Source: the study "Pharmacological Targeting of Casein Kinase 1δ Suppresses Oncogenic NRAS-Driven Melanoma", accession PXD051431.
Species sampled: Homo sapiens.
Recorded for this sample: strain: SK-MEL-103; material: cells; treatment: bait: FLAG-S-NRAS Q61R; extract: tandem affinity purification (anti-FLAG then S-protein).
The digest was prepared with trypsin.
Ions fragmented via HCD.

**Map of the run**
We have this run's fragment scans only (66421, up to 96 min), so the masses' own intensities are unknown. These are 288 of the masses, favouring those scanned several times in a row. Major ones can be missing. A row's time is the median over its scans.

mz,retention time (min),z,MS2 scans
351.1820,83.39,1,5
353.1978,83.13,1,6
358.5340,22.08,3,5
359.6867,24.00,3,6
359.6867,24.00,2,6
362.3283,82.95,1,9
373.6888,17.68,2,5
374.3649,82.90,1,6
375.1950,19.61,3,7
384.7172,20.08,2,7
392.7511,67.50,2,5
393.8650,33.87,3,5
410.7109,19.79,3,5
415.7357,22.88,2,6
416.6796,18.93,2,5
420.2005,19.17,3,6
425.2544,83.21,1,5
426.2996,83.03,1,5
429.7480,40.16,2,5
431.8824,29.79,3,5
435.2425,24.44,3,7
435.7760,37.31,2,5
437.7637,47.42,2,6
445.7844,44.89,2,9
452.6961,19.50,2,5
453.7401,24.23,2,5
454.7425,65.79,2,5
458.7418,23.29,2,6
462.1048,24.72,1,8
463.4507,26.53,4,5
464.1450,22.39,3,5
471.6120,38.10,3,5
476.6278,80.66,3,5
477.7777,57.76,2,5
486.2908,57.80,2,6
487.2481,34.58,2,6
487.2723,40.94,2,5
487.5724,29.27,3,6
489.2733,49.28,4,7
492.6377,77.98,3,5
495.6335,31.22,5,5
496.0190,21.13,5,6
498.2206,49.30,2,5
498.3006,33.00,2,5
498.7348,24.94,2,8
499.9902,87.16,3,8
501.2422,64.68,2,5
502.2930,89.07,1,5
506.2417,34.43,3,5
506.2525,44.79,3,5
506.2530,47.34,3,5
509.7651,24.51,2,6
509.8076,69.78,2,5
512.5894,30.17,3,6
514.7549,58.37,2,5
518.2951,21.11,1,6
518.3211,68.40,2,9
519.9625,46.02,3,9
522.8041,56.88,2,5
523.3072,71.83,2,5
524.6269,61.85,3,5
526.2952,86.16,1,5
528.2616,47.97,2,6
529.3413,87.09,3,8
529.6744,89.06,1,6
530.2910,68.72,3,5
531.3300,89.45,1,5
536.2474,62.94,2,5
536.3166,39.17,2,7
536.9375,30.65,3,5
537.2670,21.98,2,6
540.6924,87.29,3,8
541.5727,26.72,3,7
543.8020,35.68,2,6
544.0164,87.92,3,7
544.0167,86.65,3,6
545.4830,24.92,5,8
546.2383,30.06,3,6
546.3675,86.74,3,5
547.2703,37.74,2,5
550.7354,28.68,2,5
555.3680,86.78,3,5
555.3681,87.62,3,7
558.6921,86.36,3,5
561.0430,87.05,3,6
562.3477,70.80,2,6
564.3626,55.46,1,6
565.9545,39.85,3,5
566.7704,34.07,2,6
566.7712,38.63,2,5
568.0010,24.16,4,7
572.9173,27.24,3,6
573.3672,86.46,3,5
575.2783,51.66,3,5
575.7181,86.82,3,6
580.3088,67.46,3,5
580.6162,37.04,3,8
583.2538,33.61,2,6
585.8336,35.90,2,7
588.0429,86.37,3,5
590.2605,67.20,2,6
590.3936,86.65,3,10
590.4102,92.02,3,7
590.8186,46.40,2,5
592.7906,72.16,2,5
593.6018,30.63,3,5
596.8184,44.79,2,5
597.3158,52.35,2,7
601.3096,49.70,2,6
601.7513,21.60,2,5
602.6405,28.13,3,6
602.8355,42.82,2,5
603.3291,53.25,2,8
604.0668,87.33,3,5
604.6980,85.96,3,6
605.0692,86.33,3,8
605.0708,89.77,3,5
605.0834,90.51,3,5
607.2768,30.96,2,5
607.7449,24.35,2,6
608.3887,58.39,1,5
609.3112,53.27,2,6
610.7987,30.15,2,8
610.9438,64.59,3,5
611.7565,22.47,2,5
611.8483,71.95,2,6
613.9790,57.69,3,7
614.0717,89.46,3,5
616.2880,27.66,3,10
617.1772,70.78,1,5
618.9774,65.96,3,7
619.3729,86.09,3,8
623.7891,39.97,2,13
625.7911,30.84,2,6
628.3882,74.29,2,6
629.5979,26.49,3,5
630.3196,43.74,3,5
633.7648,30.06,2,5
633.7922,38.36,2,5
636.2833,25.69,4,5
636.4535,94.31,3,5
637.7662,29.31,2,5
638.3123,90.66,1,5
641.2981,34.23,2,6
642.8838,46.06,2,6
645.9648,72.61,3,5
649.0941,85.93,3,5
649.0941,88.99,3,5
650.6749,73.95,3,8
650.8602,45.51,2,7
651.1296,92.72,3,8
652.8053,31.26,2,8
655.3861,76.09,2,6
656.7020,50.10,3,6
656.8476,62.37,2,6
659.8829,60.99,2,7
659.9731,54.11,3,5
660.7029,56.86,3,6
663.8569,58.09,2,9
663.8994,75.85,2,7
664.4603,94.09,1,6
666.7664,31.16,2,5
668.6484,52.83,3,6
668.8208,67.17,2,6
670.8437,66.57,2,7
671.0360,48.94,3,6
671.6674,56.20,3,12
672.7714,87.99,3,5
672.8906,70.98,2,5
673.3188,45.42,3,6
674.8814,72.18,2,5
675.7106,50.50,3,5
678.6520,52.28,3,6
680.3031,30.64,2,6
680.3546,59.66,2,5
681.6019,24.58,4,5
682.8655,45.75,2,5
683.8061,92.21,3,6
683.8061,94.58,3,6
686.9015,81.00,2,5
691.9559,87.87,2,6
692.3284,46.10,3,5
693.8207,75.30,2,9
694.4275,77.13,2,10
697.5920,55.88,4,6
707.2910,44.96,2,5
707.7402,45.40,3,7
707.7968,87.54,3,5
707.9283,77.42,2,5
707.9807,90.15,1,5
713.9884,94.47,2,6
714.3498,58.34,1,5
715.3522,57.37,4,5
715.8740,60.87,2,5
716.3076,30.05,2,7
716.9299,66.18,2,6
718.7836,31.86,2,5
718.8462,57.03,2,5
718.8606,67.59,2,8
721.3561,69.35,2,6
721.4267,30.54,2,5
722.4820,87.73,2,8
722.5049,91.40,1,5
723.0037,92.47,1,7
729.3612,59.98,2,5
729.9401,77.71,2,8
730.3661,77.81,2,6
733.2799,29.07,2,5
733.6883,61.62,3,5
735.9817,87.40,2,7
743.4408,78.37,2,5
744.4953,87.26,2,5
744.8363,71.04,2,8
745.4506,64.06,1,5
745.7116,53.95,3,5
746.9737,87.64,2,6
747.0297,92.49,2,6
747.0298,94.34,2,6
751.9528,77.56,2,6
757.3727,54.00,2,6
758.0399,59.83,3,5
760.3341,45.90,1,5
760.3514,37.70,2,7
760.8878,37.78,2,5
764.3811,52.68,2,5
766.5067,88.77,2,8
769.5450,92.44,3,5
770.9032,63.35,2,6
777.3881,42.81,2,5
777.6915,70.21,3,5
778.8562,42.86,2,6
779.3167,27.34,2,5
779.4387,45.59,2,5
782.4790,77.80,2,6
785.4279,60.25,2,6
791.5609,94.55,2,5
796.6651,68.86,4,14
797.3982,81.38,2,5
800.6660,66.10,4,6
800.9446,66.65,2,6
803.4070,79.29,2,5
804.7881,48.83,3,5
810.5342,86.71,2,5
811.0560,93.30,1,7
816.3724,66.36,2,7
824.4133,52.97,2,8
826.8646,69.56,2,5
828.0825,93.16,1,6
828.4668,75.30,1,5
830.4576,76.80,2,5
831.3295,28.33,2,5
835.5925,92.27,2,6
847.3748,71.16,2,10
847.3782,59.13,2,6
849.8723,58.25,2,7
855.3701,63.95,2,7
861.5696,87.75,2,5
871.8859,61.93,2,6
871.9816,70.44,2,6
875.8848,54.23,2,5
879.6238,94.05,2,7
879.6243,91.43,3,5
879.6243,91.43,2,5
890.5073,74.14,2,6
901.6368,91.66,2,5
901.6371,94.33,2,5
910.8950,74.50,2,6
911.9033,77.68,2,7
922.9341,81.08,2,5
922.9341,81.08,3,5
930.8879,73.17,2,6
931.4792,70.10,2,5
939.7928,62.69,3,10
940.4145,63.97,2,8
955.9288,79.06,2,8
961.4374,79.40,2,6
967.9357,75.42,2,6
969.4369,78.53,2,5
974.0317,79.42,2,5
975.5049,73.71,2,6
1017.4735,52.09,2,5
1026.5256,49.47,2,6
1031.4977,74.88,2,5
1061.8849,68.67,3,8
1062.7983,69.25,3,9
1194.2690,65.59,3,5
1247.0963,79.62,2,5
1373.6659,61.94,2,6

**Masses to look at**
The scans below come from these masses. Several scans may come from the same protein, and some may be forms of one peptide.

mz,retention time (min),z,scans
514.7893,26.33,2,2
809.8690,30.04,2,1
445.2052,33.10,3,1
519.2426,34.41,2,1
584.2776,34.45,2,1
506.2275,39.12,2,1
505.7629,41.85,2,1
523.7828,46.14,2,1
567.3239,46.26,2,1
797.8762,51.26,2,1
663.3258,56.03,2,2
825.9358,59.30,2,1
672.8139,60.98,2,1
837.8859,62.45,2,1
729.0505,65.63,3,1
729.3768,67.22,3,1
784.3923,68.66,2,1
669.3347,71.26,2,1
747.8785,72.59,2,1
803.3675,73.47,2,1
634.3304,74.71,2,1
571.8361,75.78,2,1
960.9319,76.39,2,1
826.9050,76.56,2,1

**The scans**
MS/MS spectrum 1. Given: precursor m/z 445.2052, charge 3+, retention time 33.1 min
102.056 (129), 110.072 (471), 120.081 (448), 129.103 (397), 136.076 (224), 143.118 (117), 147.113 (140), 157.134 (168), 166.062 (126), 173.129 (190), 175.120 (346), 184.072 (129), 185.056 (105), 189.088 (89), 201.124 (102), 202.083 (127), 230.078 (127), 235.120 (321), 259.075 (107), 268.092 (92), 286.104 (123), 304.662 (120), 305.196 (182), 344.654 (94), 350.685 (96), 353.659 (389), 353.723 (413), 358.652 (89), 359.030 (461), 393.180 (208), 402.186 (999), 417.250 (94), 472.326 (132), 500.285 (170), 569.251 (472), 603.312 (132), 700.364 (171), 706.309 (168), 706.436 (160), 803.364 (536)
Annotation: y6^2+ 402.186, y6 803.364, y4 569.251, imm(H) 110.072, imm(F) 120.081, y5^2+ 353.659, y1 175.120, internal PH 235.120, y6-18^2+ 393.180, internal SL-28 173.129, y5 706.309, a2 202.083, b2 230.078, internal SL 201.124, y5-18^2+ 344.654, internal TS 189.088
What it could be:
1) NDTSLPHSC[Carbamidomethyl]FR - very high, 99%

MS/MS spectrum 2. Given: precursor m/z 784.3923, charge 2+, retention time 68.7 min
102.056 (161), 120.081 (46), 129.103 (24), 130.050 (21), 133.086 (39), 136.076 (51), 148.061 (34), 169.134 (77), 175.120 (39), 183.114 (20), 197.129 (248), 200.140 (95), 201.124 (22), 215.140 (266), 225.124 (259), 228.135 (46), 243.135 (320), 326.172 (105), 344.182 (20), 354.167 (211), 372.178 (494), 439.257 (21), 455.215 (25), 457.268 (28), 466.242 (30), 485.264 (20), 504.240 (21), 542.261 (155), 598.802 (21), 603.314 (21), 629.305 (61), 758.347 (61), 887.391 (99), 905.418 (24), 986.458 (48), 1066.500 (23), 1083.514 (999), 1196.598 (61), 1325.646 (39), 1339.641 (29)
Annotation: y9 1083.514, b3 372.178, b2 243.135, a2 215.140, b2-18 225.124, internal PV 197.129, b3-18 354.167, a1 102.056, y9^2+ 542.261, internal PVE 326.172, y7 887.391, internal PV-28 169.134, y5 629.305, y10 1196.598, y6 758.347, imm(Y) 136.076, y8 986.458, imm(F) 120.081, y1 175.120, y11 1325.646, y4 466.242, a4 457.268, internal PVEE 455.215, y10^2+ 598.802, internal EIPV 439.257, b4 485.264, a3 344.182
What it could be:
1) ELEIPVEEYSFGR - very high, 99%

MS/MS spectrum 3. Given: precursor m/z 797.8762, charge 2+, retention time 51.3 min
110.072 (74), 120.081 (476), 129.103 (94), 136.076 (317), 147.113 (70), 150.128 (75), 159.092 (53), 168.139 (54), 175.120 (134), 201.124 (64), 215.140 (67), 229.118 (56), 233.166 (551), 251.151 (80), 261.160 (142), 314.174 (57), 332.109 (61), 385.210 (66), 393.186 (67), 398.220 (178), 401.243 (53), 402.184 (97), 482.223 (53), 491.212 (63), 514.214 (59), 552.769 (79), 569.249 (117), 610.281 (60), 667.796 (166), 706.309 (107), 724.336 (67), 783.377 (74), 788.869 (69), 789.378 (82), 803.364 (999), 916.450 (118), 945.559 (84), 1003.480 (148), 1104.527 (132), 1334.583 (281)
Against scan 1, this peptide measures about 261.14 Da heavier. Shared peaks include that scan's y1, y4, y5, y6 and y6^2+. Shifted by that mass: scan 1's b2 to 491.212 (b4 here).
Annotation: y6 803.364, a2 233.166, imm(F) 120.081, y11 1334.583, y11^2+ 667.796, y8 1003.480, b2 261.160, y1 175.120, y9 1104.527, y7 916.450, y4 569.249, y5 706.309, y6^2+ 402.184, prec-18^2+ iso1 789.378, y9^2+ 552.769, imm(H) 110.072, prec-18^2+ 788.869, y12^2+ 724.336, internal SL 201.124, b4 491.212, internal N[Deamidated]DT 332.109, y10^2+ 610.281, internal LN[Deamidated] 229.118, y3 482.223
What it could be:
1) FLN[Deamidated]DTSLPHSC[Carbamidomethyl]FR - very high, 99%

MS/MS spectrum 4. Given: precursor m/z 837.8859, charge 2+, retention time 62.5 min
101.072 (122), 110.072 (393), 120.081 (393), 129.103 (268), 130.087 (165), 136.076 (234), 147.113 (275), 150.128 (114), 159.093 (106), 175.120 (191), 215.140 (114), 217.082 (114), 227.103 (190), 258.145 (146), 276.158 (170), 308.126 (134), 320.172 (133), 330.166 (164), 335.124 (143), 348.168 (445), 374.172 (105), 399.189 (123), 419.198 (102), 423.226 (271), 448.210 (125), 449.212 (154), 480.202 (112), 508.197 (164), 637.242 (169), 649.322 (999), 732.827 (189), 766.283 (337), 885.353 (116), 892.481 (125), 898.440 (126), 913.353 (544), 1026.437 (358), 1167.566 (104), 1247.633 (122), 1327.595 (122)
Annotation: y5 649.322, b7 913.353, b3 348.168, imm(F) 120.081, imm(H) 110.072, b8 1026.437, b6 766.283, y1 147.113, y3 423.226, y1-18 129.103, internal PE 227.103, y11^2+ 732.827, y2 276.158, b5 637.242, y1-17 130.087, b4 508.197, y2-18 258.145, a3 320.172, imm(Q) 101.072, y10 1327.595, a7 885.353, a4 480.202, internal PEF 374.172, y9 1167.566
What it could be:
1) [Gln->pyro-Glu]-QVHC[Carbamidomethyl]EEFIPEFEK - very high, 99%

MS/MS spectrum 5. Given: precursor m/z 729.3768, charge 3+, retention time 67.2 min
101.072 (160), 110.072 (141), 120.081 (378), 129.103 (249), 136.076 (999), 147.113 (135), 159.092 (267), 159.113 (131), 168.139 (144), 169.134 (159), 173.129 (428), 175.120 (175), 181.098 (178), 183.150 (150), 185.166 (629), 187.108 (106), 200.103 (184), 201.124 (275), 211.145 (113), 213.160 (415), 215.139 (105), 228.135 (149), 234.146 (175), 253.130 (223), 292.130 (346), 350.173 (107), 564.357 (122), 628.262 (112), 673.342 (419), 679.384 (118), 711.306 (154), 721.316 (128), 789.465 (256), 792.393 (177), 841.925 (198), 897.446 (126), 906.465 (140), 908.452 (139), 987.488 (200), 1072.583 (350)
Annotation: imm(Y) 136.076, a2 185.166, b2 213.160, imm(F) 120.081, internal YQ 292.130, y16^2+ 987.488, y14^2+ 841.925, y13^2+ 792.393, y1 175.120, imm(Q) 101.072, internal QV 228.135, y7 908.452, y15-17^2+ 897.446, y4 564.357, y5 679.384
What it could be:
1) VLYQVEGFVDKNN[Deamidated]DLLYR - low, 60%
2) VLYQVEGFVDKN[Deamidated]NDLLYR - very low, 30%

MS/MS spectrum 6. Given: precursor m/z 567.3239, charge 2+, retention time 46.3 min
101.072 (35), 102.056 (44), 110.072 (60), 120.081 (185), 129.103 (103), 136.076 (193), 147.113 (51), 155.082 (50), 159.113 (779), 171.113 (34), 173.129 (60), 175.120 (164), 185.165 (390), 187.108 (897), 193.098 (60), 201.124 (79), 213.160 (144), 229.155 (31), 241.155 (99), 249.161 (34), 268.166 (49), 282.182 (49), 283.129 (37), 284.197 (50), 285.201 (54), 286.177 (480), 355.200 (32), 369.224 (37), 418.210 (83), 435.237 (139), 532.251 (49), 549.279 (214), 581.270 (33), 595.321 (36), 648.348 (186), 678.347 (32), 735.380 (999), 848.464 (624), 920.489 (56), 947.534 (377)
Annotation: y6 735.380, b2 187.108, a2 159.113, y7 848.464, b3 286.177, internal VI-28 185.165, y8 947.534, y4 549.279, imm(Y) 136.076, y5 648.348, y1 175.120, internal VI 213.160, y3 435.237, y3-17 418.210, internal IS 201.124, internal IS-28 173.129, y4-17 532.251, b3-18 268.166
What it could be:
1) SVVISVNPYR - very high, 99%

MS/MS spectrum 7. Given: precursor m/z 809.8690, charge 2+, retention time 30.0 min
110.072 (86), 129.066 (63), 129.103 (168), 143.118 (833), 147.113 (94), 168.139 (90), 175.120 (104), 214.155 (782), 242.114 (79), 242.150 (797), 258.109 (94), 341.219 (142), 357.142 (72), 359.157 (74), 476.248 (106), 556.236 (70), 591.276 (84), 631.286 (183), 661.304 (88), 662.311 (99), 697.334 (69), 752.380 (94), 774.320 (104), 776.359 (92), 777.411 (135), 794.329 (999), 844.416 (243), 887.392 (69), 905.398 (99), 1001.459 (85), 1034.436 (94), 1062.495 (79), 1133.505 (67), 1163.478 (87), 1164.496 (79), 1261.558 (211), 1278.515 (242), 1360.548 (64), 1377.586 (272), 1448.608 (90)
Annotation: a1 143.118, b2 242.150, a2 214.155, y12 1377.586, y11 1278.515, y1-18 129.103, b3 341.219, y4 476.248, y6 662.311, y8 905.398, y9 1034.436, y1 147.113, y7 776.359, y13 1448.608, y10 1163.478, y5 591.276, y8-18 887.392, y12-17 1360.548
What it could be:
1) [Carbamidomethyl]-LAVDEEENADNNTK - high, 85%
2) something unlisted - very low, 15%

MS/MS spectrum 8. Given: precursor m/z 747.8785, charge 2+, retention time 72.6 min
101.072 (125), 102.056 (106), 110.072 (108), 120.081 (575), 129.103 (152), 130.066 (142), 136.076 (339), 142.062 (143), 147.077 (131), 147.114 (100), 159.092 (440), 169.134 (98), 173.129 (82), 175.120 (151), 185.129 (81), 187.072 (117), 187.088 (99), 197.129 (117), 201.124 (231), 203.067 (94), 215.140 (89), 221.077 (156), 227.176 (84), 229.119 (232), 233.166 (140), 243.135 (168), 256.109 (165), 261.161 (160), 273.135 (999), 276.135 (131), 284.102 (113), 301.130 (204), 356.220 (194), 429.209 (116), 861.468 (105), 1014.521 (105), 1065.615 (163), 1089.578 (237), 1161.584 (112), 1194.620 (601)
Annotation: a2 273.135, y10 1194.620, imm(F) 120.081, imm(W) 159.092, imm(Y) 136.076, internal LD 229.119, internal LD-28 201.124, b2 301.130, internal LF 261.161, y2 221.077, internal LF-28 233.166, b2-17 284.102, b9 1161.584, b8 1014.521, y2-18 203.067
What it could be:
1) NWPSRPYLFLDS - moderate, 65%
2) something unlisted - very low, 35%

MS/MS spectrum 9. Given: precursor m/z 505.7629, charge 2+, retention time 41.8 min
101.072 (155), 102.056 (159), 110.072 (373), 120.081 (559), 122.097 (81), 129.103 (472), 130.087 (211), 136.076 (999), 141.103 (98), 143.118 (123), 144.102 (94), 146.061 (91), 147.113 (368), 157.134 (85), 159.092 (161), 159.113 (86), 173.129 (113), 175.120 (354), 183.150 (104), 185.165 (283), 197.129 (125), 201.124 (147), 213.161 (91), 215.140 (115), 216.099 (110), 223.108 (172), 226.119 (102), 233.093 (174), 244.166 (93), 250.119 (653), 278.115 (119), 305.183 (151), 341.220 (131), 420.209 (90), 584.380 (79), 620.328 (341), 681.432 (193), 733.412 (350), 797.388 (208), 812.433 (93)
Annotation: imm(Y) 136.076, a2 250.119, y1-18 129.103, y1 147.113, y7 733.412, y6 620.328, y1-17 130.087, y3 305.183, y2-17 201.124, b2 278.115, y4 420.209
What it could be:
1) NYLSLDSAK - very high, 99%

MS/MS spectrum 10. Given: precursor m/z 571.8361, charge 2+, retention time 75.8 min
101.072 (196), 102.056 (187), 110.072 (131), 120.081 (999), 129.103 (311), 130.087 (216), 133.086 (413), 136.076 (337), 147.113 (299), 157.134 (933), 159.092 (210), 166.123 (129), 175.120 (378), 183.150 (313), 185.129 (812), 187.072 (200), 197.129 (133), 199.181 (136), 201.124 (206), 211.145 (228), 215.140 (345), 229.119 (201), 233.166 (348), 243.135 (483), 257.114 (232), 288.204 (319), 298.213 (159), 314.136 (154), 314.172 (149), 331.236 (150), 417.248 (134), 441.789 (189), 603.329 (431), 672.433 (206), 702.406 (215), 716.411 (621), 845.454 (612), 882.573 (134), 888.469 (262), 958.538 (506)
Annotation: a2 157.134, b2 185.129, y5 716.411, y6 845.454, y7 958.538, internal LE 243.135, y4 603.329, y1 175.120, internal LE-28 215.140, y2 288.204, imm(W) 159.092, imm(E) 102.056, b3 298.213, y3 417.248
What it could be:
1) ALLELWELR - very high, 99%

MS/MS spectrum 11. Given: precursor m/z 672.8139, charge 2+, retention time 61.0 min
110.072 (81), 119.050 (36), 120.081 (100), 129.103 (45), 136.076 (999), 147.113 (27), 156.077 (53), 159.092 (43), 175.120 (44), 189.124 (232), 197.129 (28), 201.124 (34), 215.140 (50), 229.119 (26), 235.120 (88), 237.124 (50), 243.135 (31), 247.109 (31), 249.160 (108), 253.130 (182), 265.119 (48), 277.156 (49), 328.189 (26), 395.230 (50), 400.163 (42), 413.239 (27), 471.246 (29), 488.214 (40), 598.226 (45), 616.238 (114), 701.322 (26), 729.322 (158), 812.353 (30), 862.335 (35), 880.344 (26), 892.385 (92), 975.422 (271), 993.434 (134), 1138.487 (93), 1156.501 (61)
Annotation: imm(Y) 136.076, b8-18 975.422, y2 189.124, b6 729.322, b8 993.434, b5 616.238, internal IY-28 249.160, imm(F) 120.081, b9-18 1138.487, b7 892.385, imm(H) 110.072, b9 1156.501, internal EI-28 215.140, internal YT-28 237.124, internal IY 277.156, internal YT 265.119, b5-18 598.226, b3 400.163, b8-18^2+ 488.214, internal YT-18 247.109, internal EI 243.135
What it could be:
1) FDHSEIYTYIG - very high, 99%

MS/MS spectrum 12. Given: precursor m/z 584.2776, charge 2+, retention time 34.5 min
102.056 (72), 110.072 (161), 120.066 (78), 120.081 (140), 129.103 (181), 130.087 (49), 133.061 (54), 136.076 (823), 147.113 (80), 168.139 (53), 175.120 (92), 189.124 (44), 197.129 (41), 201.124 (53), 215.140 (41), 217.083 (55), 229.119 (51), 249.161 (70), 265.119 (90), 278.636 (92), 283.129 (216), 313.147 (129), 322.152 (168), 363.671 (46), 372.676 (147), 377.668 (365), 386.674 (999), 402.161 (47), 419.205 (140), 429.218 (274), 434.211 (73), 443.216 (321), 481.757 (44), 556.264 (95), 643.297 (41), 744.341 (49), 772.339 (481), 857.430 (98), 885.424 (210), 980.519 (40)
Annotation: b6^2+ 386.674, imm(Y) 136.076, b6 772.339, b6-18^2+ 377.668, b7^2+ 443.216, y2 283.129, b7 885.424, b5^2+ 322.152, imm(H) 110.072, b3 419.205, imm(F) 120.081, b5-18^2+ 313.147, a7 857.430, b4 556.264, b4^2+ 278.636, y2-18 265.119, y1 120.066, b7-18^2+ 434.211, y1-18 102.056, internal SE 217.083, a6 744.341, b5 643.297
What it could be:
1) RFDHSEIYT - very high, 99%

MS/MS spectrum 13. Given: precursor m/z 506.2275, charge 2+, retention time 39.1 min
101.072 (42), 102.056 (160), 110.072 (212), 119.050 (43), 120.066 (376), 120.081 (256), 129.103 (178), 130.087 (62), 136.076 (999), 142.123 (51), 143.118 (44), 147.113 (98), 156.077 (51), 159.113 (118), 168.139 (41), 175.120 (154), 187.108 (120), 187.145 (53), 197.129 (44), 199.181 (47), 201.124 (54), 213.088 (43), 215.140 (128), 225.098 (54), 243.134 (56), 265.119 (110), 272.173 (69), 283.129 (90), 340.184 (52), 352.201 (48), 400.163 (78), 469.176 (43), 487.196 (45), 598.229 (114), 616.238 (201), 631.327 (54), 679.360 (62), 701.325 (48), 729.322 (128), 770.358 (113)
Compared with scan 12, the neutral mass is about 156.10 Da lighter. The peaks in common include that scan's y1 and y2. Moved by the same mass: that scan's b4 to 400.163 (b3 here), b5 to 487.196 (b4 here), b6 to 616.238 (b5 here), b7 to 729.322 (b6 here).
Annotation: imm(Y) 136.076, y1 120.066, imm(F) 120.081, imm(H) 110.072, b5 616.238, y1-18 102.056, b6 729.322, internal EI-28 215.140, b5-18 598.229, y2-18 265.119, y2 283.129, b3 400.163, internal EI 243.134, internal HS 225.098, a6 701.325, b4 487.196
What it could be:
1) FDHSEIYT - very high, 99%

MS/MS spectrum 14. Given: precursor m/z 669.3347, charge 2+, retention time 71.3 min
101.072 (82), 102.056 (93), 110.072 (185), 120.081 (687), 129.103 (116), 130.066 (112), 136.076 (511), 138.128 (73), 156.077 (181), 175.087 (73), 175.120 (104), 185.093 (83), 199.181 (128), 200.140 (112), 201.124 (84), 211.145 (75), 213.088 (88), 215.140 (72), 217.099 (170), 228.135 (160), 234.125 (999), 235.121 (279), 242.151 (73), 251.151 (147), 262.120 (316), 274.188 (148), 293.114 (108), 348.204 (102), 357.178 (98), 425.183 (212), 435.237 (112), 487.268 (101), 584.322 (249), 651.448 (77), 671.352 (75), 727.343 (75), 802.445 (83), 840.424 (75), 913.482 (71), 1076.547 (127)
Annotation: a2 234.125, imm(F) 120.081, imm(Y) 136.076, b2 262.120, internal PH 235.121, y5 584.322, b3 425.183, imm(H) 110.072, internal HI 251.151, y9 1076.547, internal LSPH 435.237, internal YE 293.114, internal PHI 348.204, y4 487.268, imm(E) 102.056, internal LS 201.124, internal SP 185.093, y6 671.352, y8 913.482
What it could be:
1) NFYELSPHIFA - very high, 99%

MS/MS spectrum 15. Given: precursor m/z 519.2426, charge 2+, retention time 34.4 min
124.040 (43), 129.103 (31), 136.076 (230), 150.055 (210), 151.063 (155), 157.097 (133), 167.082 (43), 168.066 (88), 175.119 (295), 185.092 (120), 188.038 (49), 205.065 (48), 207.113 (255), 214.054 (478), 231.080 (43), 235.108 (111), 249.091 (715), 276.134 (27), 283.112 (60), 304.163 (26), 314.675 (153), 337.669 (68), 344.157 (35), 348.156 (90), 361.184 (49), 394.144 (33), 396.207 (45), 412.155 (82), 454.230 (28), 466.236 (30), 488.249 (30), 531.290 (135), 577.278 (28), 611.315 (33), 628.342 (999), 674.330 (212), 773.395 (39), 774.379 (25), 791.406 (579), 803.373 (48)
Annotation: y1 175.119, a2 207.113, imm(Y) 136.076, y5 674.330, b2 235.108, y5^2+ 337.669, y6 803.373, y4 577.278, y2 304.163
What it could be:
1) AYEPC[Carbamidomethyl]LER - very high, 98%

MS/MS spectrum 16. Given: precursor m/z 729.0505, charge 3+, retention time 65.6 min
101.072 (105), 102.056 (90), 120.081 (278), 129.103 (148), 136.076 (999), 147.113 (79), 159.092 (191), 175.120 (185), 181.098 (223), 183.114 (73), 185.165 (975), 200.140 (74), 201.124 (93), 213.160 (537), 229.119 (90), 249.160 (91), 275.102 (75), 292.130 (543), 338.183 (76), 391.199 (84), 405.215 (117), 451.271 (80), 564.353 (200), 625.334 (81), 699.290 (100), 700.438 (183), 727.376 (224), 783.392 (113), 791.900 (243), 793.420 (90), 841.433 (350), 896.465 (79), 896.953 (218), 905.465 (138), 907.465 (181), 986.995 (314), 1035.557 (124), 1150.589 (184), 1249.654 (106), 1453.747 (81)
Annotation: imm(Y) 136.076, a2 185.165, internal YQ 292.130, b2 213.160, y14^2+ 841.433, y16^2+ 986.995, imm(F) 120.081, y13^2+ 791.900, y12^2+ 727.376, y15-17^2+ 896.953, y4 564.353, y1 175.120, b10 1150.589, y7 907.465, y15^2+ 905.465, b9 1035.557, internal LYQ 405.215, y13-17^2+ 783.392, y10 1249.654, imm(Q) 101.072, internal VE-28 201.124, internal VE 229.119, y6 793.420, imm(E) 102.056, internal YQV 391.199, y12 1453.747, y10^2+ 625.334, y3 451.271, y15-18^2+ 896.465, y2 338.183
What it could be:
1) VLYQVEGFVDKNNDLLYR - very high, 99%

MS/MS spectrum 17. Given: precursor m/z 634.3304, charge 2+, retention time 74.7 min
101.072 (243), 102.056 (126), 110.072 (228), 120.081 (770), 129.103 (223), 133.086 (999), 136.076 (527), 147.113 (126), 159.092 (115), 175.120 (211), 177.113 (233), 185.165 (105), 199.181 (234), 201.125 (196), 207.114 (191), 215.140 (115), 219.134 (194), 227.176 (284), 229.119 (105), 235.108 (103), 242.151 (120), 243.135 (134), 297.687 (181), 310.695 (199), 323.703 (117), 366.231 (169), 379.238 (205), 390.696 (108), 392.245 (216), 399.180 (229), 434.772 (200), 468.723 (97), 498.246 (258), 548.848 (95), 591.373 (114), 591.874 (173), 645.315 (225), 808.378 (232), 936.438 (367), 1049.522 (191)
Annotation: imm(F) 120.081, imm(Y) 136.076, b7 936.438, b4 498.246, imm(Q) 101.072, b6 808.378, b3 399.180, imm(H) 110.072, b5 645.315, y2-18 201.125, y2 219.134, b8 1049.522, b7^2+ 468.723
What it could be:
1) NFHVFYQLLS - very high, 99%

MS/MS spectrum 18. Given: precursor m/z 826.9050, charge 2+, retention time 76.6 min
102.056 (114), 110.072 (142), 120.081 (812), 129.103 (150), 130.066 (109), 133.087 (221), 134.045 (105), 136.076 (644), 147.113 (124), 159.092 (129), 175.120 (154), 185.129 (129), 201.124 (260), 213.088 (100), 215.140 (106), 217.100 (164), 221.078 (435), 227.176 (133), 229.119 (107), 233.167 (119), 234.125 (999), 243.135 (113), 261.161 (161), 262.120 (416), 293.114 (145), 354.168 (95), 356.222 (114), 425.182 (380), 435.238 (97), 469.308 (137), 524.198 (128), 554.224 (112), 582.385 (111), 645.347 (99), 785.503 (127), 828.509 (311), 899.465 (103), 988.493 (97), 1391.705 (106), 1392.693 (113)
Compared with scan 14, the neutral mass is about 315.14 Da heavier. The peaks in common include that scan's b2 and b3. Moved by the same mass: that scan's y5 to 899.465 (y8 here).
Annotation: a2 234.125, imm(F) 120.081, imm(Y) 136.076, y2 221.078, b2 262.120, b3 425.182, internal LS 201.124, internal IF 261.161, internal YE 293.114, imm(H) 110.072, internal AL 185.129, internal IF-28 233.167, imm(E) 102.056, internal EL 243.135, b4 554.224, internal EL-28 215.140, y1 134.045, y8 899.465, internal LSPH 435.238
What it could be:
1) NFYELSPHIFALSD - moderate, 65%
2) something unlisted - very low, 35%

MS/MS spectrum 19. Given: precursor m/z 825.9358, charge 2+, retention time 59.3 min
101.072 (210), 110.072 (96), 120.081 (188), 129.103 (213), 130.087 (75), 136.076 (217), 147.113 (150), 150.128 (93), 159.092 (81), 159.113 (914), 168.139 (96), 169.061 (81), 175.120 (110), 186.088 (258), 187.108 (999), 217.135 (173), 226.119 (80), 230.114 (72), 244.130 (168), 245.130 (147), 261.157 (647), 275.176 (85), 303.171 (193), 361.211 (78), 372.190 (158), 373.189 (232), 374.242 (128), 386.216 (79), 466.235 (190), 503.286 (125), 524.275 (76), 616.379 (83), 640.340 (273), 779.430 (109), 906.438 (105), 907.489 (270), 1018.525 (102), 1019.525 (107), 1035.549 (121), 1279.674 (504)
Annotation: b2 187.108, a2 159.113, y2 261.157, y11 1279.674, y11^2+ 640.340, y8 907.489, internal GQ 186.088, internal QPF 373.189, imm(Y) 136.076, y1-18 129.103, imm(Q) 101.072, imm(F) 120.081, internal PF-28 217.135, b3 244.130, b4 372.190, y1 147.113, internal PF 245.130, y3 374.242, y4 503.286, y9 1035.549, y6 779.430, y9-17 iso1 1019.525, y9-17 1018.525, b3-18 226.119, y1-17 130.087
What it could be:
1) SVGQPFQGAYLEINK - very high, 99%

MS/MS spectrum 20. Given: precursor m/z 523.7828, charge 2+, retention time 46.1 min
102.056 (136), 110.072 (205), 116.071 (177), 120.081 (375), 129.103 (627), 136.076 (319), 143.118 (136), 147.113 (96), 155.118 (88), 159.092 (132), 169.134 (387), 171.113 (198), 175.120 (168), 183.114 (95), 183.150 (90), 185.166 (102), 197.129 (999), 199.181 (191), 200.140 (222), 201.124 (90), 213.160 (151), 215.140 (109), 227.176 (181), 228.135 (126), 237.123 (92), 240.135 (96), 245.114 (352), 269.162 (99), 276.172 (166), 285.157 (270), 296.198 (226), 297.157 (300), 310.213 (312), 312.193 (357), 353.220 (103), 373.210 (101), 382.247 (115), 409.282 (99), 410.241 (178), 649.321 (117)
Annotation: imm(F) 120.081, y2 245.114, b3 285.157, b2 171.113, imm(E) 102.056, a2 143.118, y5 649.321, y3 373.210
What it could be:
1) LGNIEFKPE - very high, 98%

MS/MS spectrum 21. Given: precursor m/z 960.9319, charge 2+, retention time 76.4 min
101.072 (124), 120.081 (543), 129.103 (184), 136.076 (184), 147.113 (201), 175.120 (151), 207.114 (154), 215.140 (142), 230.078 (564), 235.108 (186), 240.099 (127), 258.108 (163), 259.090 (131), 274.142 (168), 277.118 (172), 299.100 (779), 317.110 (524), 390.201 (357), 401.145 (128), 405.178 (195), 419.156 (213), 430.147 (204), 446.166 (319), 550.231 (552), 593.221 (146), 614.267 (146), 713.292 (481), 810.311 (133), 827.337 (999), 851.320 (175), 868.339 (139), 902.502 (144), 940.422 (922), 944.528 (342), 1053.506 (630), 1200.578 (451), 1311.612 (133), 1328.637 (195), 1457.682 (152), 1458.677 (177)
Annotation: y6 827.337, y7 940.422, b3-18 299.100, y8 1053.506, b2 230.078, y4 550.231, imm(F) 120.081, b3 317.110, y5 713.292, y9 1200.578, y3 390.201, b4-18 446.166, y1 147.113, y10 1328.637, internal FEQ 405.178, internal SF 235.108, y1-18 129.103, imm(Y) 136.076, y11 iso1 1458.677, b7-17 851.320, internal FE 277.118, internal EQ 258.108, internal SF-28 207.114, y11 1457.682, b5 593.221, y10-17 1311.612, y6-17 810.311, internal EQ-18 240.099, imm(Q) 101.072
What it could be:
1) DNSFEQFIINYC[Carbamidomethyl]NEK - very high, 99%

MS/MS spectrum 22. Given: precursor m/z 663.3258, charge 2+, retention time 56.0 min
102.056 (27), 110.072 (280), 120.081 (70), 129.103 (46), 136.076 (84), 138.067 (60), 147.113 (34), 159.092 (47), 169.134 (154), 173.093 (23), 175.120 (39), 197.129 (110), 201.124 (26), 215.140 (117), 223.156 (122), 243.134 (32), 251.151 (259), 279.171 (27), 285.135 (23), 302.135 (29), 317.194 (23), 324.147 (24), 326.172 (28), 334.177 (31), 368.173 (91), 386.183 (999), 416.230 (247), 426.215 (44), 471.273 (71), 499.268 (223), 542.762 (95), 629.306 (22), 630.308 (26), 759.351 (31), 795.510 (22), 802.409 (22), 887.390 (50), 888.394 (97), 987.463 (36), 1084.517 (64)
Compared with scan 2, this peptide measures about 242.13 Da lighter. Recurring here: that scan's b2, y1, y5 and y7.
Annotation: a2 215.140, imm(Y) 136.076, imm(F) 120.081, y7 887.390, y1 175.120, b2 243.134, a1 102.056, y5 629.306
What it could be:
1) EIPVEEYSFGR - low, 55%
2) something unlisted - low, 45%

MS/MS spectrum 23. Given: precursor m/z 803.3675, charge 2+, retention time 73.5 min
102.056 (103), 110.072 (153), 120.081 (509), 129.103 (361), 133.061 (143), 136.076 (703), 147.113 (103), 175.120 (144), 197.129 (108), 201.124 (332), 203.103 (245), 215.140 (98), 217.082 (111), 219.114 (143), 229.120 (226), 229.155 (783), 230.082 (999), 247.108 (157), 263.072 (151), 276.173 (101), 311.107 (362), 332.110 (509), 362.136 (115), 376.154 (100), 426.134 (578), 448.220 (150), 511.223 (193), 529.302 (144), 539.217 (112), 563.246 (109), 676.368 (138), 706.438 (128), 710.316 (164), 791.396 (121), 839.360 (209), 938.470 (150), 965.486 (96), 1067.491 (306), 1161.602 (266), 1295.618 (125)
Annotation: y2 229.155, imm(Y) 136.076, b3 426.134, imm(F) 120.081, b2 311.107, internal DI-28 201.124, internal DI 229.120, a4 511.223, b2-64 247.108, internal M[Oxidation]D 263.072, y8 938.470, internal DFKG 448.220, y5 529.302, y6 676.368, y11 1295.618, y7 791.396, b3-64 362.136, b4 539.217, imm(E) 102.056, internal FK 276.173, internal M[Oxidation]DI 376.154
What it could be:
1) YM[Oxidation]DIEFDFKGDPL - very high, 99%

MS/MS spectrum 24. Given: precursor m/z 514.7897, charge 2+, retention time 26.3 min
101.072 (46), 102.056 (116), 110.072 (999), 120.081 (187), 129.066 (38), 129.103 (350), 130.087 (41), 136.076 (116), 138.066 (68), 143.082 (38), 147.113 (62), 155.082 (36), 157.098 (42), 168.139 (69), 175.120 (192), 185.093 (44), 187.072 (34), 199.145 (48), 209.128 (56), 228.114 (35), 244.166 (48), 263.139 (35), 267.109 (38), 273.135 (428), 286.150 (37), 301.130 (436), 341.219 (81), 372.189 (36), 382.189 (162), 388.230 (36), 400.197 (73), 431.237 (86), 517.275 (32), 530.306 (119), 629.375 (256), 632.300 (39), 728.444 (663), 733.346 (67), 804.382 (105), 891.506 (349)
Annotation: imm(H) 110.072, y7 728.444, b2 301.130, a2 273.135, internal VG-28 129.103, y8 891.506, y6 629.375, y1 175.120, b3-18 382.189, y5 530.306, imm(Y) 136.076, y4 431.237, b3 400.197, internal VV 199.145, imm(Q) 101.072, internal VG 157.098, internal GA 129.066, y2-17 286.150, internal YV 263.139
What it could be:
1) HYVVVGAQR - very high, 99%

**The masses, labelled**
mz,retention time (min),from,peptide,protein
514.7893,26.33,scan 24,HYVVVGAQR,TFRC
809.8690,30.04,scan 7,[Carbamidomethyl]-LAVDEEENADNNTK,TFRC
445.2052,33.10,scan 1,NDTSLPHSC[Carbamidomethyl]FR,MYO1B
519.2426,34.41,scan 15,AYEPC[Carbamidomethyl]LER,MYO1B
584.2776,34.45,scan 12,RFDHSEIYT,MYO1B
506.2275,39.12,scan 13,FDHSEIYT,MYO1B
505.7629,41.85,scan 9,NYLSLDSAK,MYO1B
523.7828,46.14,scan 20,LGNIEFKPE,MYO1B
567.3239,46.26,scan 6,SVVISVNPYR,MYO1B
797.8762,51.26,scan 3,FLN[Deamidated]DTSLPHSC[Carbamidomethyl]FR,MYO1B
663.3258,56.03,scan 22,EIPVEEYSFGR (uncertain),"MYO1B, if the peptide is right"
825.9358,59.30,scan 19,SVGQPFQGAYLEINK,MYO1B
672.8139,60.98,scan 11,FDHSEIYTYIG,MYO1B
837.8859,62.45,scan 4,[Gln->pyro-Glu]-QVHC[Carbamidomethyl]EEFIPEFEK,TTLL12
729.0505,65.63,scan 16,VLYQVEGFVDKNNDLLYR,MYO1B
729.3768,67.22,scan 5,VLYQVEGFVDKNN[Deamidated]DLLYR (site uncertain),MYO1B
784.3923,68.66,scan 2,ELEIPVEEYSFGR,MYO1B
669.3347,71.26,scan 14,NFYELSPHIFA,MYO1B
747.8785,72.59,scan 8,NWPSRPYLFLDS (uncertain),"MYO1B, if the peptide is right"
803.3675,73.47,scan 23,YM[Oxidation]DIEFDFKGDPL,MYO1B
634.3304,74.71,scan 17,NFHVFYQLLS,MYO1B
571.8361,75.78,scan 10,ALLELWELR,SPTAN1
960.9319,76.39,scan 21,DNSFEQFIINYC[Carbamidomethyl]NEK,MYO1B
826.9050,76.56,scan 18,NFYELSPHIFALSD (uncertain),"MYO1B, if the peptide is right"

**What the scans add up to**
- Scans 1, 2, 3, 5, 6, 9, 11, 12, 13, 14, 15, 16, 17, 19, 20, 21 and 23: 16 peptides of Unconventional myosin-Ib (MYO1B, O43795). These scans cover residues 38-59, 76-86, 169-181, 204-213, 233-241, 281-289, 396-410, 499-511, 519-536, 637-644, 670-682 and 958-972 of its 1136 residues. Scans 8, 18 and 22 may belong here too.
- Scans 7 and 24: 2 peptides of Transferrin receptor protein 1 (TFRC, P02786). These scans cover residues 40-53 and 401-409 of its 760 residues.